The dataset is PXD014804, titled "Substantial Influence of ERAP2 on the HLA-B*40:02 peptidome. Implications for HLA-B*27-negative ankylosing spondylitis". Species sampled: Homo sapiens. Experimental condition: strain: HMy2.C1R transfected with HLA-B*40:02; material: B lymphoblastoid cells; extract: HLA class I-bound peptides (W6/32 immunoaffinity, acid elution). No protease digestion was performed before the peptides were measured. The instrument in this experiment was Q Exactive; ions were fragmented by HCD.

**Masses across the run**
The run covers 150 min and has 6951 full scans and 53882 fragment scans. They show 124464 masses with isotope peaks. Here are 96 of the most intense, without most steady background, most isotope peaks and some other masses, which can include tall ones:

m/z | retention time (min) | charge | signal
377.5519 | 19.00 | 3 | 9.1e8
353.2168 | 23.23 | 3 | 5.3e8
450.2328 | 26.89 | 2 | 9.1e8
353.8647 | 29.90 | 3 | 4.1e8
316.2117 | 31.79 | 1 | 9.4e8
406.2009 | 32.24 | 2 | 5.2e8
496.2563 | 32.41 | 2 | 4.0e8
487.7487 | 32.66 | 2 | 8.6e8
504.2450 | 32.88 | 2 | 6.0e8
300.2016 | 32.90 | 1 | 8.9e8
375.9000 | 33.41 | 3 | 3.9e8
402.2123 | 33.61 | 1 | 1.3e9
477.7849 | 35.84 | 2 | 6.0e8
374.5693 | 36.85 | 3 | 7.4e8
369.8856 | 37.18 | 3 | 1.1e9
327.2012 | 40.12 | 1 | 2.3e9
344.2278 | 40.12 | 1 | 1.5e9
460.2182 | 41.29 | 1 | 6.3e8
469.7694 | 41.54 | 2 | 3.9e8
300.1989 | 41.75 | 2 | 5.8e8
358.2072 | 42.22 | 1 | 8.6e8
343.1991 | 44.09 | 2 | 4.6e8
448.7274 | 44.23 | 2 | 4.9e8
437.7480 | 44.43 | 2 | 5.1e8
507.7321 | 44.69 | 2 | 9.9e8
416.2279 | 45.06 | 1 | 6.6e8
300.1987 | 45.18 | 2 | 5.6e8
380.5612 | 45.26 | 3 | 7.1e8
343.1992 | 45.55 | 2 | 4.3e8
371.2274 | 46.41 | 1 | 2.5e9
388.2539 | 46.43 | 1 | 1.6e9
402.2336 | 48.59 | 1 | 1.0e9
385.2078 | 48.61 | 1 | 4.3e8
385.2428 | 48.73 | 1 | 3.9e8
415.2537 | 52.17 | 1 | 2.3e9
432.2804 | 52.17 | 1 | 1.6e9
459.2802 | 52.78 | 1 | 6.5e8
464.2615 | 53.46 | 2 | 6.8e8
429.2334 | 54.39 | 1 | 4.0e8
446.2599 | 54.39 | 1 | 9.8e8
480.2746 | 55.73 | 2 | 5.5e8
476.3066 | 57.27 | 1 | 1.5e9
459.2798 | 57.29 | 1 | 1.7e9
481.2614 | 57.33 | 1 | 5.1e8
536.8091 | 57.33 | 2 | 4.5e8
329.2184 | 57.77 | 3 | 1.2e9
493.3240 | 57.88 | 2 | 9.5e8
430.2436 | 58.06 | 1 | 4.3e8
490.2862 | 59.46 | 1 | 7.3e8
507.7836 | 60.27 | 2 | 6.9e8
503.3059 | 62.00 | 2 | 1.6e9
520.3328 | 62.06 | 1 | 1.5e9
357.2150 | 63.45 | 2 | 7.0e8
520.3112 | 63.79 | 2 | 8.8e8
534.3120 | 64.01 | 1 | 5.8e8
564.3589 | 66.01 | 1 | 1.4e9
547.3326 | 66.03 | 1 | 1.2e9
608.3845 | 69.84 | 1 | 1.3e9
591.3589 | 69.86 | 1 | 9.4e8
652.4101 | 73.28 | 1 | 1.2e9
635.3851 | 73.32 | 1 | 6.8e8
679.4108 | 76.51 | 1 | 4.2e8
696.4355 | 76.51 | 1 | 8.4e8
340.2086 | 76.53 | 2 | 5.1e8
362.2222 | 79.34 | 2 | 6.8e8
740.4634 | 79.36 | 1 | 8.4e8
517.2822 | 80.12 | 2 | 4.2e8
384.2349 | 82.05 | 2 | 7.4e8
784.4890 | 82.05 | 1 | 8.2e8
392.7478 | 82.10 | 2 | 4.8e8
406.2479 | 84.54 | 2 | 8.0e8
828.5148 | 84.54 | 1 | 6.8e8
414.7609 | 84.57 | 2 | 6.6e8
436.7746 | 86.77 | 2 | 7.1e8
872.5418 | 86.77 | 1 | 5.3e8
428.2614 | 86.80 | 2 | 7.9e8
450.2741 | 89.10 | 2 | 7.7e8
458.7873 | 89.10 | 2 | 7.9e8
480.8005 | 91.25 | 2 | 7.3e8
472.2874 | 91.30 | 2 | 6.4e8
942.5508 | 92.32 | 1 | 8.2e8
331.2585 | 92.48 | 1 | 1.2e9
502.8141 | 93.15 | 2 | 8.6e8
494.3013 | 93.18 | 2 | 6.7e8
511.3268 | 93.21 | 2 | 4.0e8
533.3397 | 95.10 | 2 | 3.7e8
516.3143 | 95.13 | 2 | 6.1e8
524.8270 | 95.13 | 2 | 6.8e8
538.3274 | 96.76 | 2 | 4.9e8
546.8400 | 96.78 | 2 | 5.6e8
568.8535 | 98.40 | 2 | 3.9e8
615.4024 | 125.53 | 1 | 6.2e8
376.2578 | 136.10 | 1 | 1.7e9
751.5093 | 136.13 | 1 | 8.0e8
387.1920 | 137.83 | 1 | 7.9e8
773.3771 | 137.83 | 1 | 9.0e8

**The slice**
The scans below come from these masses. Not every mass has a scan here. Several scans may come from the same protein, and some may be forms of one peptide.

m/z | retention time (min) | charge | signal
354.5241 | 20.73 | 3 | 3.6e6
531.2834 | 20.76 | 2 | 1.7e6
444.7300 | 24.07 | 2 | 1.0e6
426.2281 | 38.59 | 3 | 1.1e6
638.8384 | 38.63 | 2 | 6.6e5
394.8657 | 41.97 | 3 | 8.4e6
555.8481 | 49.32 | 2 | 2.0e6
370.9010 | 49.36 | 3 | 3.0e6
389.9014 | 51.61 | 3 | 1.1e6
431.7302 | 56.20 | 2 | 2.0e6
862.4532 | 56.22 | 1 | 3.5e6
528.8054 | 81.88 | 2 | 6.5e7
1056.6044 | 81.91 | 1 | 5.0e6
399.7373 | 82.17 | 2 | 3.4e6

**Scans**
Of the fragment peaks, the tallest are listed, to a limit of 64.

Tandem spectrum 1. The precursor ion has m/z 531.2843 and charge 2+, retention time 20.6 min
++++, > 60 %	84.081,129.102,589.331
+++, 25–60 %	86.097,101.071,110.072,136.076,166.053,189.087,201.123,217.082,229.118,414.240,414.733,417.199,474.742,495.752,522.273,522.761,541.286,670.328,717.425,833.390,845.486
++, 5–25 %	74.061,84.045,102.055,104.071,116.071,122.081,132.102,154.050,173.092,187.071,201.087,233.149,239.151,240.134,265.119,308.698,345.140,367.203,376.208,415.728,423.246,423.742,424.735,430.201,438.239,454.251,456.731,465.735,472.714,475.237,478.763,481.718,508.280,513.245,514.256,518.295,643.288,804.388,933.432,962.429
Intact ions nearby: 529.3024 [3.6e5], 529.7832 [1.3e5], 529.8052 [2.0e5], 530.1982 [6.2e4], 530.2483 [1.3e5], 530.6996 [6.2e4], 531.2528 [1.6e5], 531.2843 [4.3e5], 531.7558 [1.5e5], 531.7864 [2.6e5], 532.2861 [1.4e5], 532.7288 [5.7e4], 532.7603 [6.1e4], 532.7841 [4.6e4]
Annotation:
m/z 132.102: y1 +L
m/z 233.149: y2 +T
m/z 518.295: y4 +RE
m/z 589.331: y5 +A
m/z 717.425: y6 +K
m/z 845.486: y7 +Q
m/z 423.246: y7^2
m/z 217.082: b2 +SE
m/z 345.140: b3 +Q
m/z 465.735: b8^2
m/z 414.240: y7-H2O^2
m/z 414.733: y7-NH3^2
m/z 478.763: y8-H2O^2
m/z 456.731: b8-H2O^2
m/z 189.087: a2
m/z 522.273: p-H2O^2
m/z 74.061: immonium T
m/z 84.045: immonium E-H2O
m/z 84.081: immonium K-NH3
m/z 86.097: immonium L/I
m/z 101.071: immonium Q
m/z 102.055: immonium E
Peptide: SEQKARETL - near certain, 99%
Source protein: Glutamine--tRNA ligase (QARS1, P47897)

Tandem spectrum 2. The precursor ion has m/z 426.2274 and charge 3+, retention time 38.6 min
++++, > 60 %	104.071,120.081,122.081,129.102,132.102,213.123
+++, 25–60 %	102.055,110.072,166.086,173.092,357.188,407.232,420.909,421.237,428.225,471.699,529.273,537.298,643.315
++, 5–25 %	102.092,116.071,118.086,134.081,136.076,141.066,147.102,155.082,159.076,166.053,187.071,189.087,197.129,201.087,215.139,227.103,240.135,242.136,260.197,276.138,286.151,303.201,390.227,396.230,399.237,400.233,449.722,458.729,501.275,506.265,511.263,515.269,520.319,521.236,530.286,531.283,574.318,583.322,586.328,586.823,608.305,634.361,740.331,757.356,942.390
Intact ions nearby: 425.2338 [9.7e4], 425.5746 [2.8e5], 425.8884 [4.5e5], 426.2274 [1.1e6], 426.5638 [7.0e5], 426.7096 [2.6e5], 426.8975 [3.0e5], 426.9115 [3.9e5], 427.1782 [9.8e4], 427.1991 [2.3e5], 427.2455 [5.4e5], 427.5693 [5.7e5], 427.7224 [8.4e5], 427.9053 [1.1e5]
Annotation:
m/z 132.102: y1 +L
m/z 260.197: y2 +K
m/z 407.232: y3 +M[Oxidation]
m/z 520.319: y4 +L
m/z 634.361: y5 +N
m/z 286.151: b2 +RE
m/z 357.188: b3 +A
m/z 428.225: b4 +A
m/z 529.273: b5 +T
m/z 643.315: b6 +N
m/z 757.356: b7 +N
m/z 511.263: b5-H2O
m/z 740.331: b7-NH3
m/z 400.233: a4
m/z 501.275: a5
m/z 102.055: immonium E
Peptide: REAATNNLM[Oxidation]KL - near certain, 99%
Source protein: Serine/threonine-protein phosphatase 2A 65 kDa regulatory subunit A beta isoform (PPP2R1B, P30154)

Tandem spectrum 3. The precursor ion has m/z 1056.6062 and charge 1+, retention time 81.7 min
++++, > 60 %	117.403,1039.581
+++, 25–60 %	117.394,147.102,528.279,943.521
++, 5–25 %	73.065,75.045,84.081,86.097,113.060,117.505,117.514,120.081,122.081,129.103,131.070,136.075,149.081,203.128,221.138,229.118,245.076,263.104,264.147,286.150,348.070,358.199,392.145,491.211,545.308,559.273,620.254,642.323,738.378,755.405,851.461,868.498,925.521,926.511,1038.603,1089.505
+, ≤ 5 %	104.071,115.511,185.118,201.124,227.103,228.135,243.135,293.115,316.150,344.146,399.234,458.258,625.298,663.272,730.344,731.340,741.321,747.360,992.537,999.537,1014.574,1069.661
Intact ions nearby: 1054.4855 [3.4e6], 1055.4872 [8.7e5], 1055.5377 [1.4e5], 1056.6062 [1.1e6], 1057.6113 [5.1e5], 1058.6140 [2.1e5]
Annotation:
m/z 286.150: b2 +RE
m/z 399.234: b3 +L
m/z 528.279: b4 +E
m/z 642.323: b5 +N
m/z 755.405: b6 +L
m/z 868.498: b7 +I
m/z 925.521: b8 +G
m/z 625.298: b5-NH3
m/z 738.378: b6-NH3
m/z 851.461: b7-NH3
m/z 1038.603: p-H2O
m/z 1039.581: p-NH3
m/z 86.097: immonium L/I
Peptide: RELENLIGI - very likely, 90%
Source protein: Centromere protein R (ITGB3BP, Q13352)

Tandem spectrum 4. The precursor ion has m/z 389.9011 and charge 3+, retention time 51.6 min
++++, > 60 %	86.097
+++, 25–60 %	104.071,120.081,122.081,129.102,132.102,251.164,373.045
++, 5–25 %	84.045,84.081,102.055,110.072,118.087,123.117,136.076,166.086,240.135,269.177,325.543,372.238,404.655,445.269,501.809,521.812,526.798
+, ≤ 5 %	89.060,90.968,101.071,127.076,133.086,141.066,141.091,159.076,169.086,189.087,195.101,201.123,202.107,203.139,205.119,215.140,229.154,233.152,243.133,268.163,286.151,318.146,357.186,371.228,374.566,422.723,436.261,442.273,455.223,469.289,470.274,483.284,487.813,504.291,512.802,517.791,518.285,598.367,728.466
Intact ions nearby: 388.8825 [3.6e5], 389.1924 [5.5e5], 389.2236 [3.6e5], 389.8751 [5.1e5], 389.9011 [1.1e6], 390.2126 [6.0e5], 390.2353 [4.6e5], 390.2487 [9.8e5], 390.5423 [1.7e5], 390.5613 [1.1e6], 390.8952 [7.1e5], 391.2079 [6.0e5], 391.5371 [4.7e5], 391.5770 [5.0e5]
Annotation:
m/z 166.086: y1 +F
m/z 286.151: b2 +RE
m/z 357.186: b3 +A
m/z 470.274: b4 +L
m/z 598.367: b5 +K
m/z 445.269: b7^2 +KY
m/z 501.809: b8^2 +L
m/z 436.261: b7-H2O^2
m/z 84.045: immonium E-H2O
m/z 84.081: immonium K-NH3
m/z 86.097: immonium L/I
m/z 102.055: immonium E
m/z 120.081: immonium F
m/z 136.076: immonium Y
Peptide: REALKKYLF - near certain, 99%
Source protein: E3 ubiquitin-protein ligase ARIH2 (ARIH2, O95376)

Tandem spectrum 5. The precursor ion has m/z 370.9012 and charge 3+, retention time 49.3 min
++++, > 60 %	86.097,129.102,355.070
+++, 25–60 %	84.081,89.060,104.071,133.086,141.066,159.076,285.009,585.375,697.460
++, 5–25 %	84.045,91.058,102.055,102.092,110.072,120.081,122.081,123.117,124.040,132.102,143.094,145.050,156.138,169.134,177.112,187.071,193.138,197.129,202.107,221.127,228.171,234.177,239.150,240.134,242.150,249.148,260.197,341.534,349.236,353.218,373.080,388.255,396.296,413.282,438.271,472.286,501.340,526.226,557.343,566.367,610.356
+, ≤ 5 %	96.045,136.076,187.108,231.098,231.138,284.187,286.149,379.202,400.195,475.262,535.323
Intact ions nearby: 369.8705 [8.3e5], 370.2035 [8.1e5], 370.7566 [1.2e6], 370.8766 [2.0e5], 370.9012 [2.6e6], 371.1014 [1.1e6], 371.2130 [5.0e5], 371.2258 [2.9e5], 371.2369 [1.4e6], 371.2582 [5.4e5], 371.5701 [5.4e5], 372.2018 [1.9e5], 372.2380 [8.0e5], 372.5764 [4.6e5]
Annotation:
m/z 132.102: y1 +L
m/z 260.197: y2 +K
m/z 388.255: y3 +Q
m/z 501.340: y4 +L
m/z 697.460: y6 +PV
m/z 349.236: y6^2
m/z 413.282: y7^2 +K
m/z 187.071: b2 +GE
m/z 610.356: b6
m/z 353.218: b7-H2O^2
m/z 159.076: a2
m/z 438.271: int. PVLQ
m/z 566.367: int. PVLQK
m/z 84.045: immonium E-H2O
m/z 84.081: immonium K-NH3
m/z 86.097: immonium L/I
m/z 102.055: immonium E
Peptide: GEVKPVLQKL - near certain, 99%
Source protein: Serine/threonine-protein phosphatase 2A 65 kDa regulatory subunit A beta isoform (PPP2R1B, P30154)

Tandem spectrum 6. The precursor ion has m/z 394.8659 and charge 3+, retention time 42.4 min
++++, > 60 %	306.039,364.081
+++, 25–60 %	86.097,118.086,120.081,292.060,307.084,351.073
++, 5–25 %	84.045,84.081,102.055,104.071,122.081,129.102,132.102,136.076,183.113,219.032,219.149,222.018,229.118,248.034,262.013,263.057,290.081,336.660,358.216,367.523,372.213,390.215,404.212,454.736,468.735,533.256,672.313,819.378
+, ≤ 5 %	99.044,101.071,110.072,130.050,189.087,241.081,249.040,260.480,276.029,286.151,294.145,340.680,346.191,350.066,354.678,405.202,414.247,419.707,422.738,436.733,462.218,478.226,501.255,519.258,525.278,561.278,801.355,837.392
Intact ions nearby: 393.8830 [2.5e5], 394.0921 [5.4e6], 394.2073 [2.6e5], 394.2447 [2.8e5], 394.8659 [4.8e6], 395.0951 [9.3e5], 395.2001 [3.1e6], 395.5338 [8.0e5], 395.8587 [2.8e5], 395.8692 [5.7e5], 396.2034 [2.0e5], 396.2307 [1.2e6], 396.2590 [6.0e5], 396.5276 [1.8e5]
Annotation:
m/z 118.086: y1 +V
m/z 286.151: b2 +RE
m/z 414.247: b3 +K
m/z 561.278: b4 +M[Oxidation]
m/z 354.678: b5^2 +F
m/z 404.212: b6^2 +V
m/z 468.735: b7^2 +E
m/z 533.256: b8^2 +E
m/z 229.118: y2-H2O
m/z 84.045: immonium E-H2O
m/z 84.081: immonium K-NH3
m/z 102.055: immonium E
m/z 120.081: immonium F
Peptide: REKM[Oxidation]FVEEV - very likely, 90%
Source protein: Alanine--tRNA ligase, cytoplasmic (AARS1, P49588)

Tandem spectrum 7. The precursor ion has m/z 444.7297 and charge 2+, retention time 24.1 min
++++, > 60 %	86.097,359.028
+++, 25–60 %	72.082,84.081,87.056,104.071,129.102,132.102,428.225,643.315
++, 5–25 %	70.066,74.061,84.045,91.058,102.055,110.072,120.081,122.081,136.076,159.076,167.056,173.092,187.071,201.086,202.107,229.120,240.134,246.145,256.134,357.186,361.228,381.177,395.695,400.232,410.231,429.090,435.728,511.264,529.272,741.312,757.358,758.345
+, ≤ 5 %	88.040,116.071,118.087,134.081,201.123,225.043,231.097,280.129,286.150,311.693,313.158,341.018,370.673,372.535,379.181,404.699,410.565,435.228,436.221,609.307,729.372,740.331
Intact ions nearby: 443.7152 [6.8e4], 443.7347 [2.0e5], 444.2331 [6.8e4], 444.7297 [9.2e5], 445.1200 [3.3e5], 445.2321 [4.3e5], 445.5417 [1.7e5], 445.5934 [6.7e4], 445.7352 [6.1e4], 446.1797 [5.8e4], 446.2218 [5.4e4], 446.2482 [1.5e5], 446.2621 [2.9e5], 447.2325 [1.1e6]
Compared with scan 2, this peptide measures about 388.22 Da lighter. The peaks in common include that scan's b2, b3, b4, b5, b6, b7 and y1. Moved by the same mass: scan 2's y5 to 246.145 (y2 here).
Annotation:
m/z 132.102: y1 +L
m/z 246.145: y2 +N
m/z 286.150: b2 +RE
m/z 357.186: b3 +A
m/z 428.225: b4 +A
m/z 529.272: b5 +T
m/z 643.315: b6 +N
m/z 757.358: b7 +N
m/z 379.181: b7^2
m/z 229.120: y2-NH3
m/z 511.264: b5-H2O
m/z 256.134: b5-H2O^2
m/z 313.158: b6-H2O^2
m/z 740.331: b7-NH3
m/z 370.673: b7-NH3^2
m/z 400.232: a4
m/z 435.728: p-H2O^2
m/z 436.221: p-NH3^2
m/z 74.061: immonium T
m/z 84.045: immonium E-H2O
m/z 86.097: immonium L/I
m/z 87.056: immonium N
m/z 102.055: immonium E
Peptide: REAATNNL - near certain, 99%
Source protein: Serine/threonine-protein phosphatase 2A 65 kDa regulatory subunit A beta isoform (PPP2R1B, P30154)

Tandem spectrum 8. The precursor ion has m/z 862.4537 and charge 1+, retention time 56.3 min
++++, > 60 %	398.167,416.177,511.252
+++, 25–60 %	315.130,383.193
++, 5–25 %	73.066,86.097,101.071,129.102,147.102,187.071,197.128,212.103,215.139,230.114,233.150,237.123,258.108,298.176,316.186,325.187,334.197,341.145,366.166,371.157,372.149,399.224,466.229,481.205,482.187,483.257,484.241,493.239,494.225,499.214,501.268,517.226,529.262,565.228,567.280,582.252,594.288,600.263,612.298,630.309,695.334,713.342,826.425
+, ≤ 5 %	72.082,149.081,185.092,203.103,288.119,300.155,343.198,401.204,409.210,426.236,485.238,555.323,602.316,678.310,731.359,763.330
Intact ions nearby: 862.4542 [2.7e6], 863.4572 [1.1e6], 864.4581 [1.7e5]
Annotation:
m/z 233.150: y2 +TL
m/z 334.197: y3 +T
m/z 187.071: b2 +GE
m/z 315.130: b3 +Q
m/z 416.177: b4 +T
m/z 529.262: b5 +I
m/z 630.309: b6 +T
m/z 731.359: b7 +T
m/z 215.139: y2-H2O
m/z 316.186: y3-H2O
m/z 398.167: b4-H2O
m/z 511.252: b5-H2O
m/z 612.298: b6-H2O
m/z 713.342: b7-H2O
m/z 501.268: a5
m/z 602.316: a6
m/z 185.092: int. TT-H2O
m/z 203.103: int. TT
m/z 212.103: int. QT-H2O
m/z 230.114: int. QT
m/z 258.108: int. EQ
m/z 325.187: int. QTI-H2O
m/z 343.198: int. QTI
m/z 86.097: immonium L/I
m/z 101.071: immonium Q
Peptide: GEQTITTL - near certain, 99%
Source protein: Nck-associated protein 1-like (NCKAP1L, P55160)

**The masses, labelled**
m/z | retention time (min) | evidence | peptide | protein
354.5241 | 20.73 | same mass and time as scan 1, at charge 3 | SEQKARETL | QARS1
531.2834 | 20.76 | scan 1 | SEQKARETL | QARS1
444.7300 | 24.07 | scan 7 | REAATNNL | PPP2R1B
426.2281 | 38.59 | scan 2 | REAATNNLM[Oxidation]KL | PPP2R1B
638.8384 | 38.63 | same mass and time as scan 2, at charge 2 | REAATNNLM[Oxidation]KL | PPP2R1B
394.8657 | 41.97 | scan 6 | REKM[Oxidation]FVEEV | AARS1
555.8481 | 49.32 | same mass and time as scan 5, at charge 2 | GEVKPVLQKL | PPP2R1B
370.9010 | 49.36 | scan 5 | GEVKPVLQKL | PPP2R1B
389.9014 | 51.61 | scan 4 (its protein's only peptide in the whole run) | REALKKYLF | ARIH2 (rests on one peptide)
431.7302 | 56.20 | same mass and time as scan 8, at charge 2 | GEQTITTL | NCKAP1L
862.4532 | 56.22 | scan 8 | GEQTITTL | NCKAP1L
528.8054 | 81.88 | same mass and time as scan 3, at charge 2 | RELENLIGI | ITGB3BP
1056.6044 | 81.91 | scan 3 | RELENLIGI | ITGB3BP
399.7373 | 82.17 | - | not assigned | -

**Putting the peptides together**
- Scans 2, 5 and 7: 3 peptides of Serine/threonine-protein phosphatase 2A 65 kDa regulatory subunit A beta isoform (PPP2R1B, P30154). These scans cover residues 471-481 and 570-579 of its 601 residues.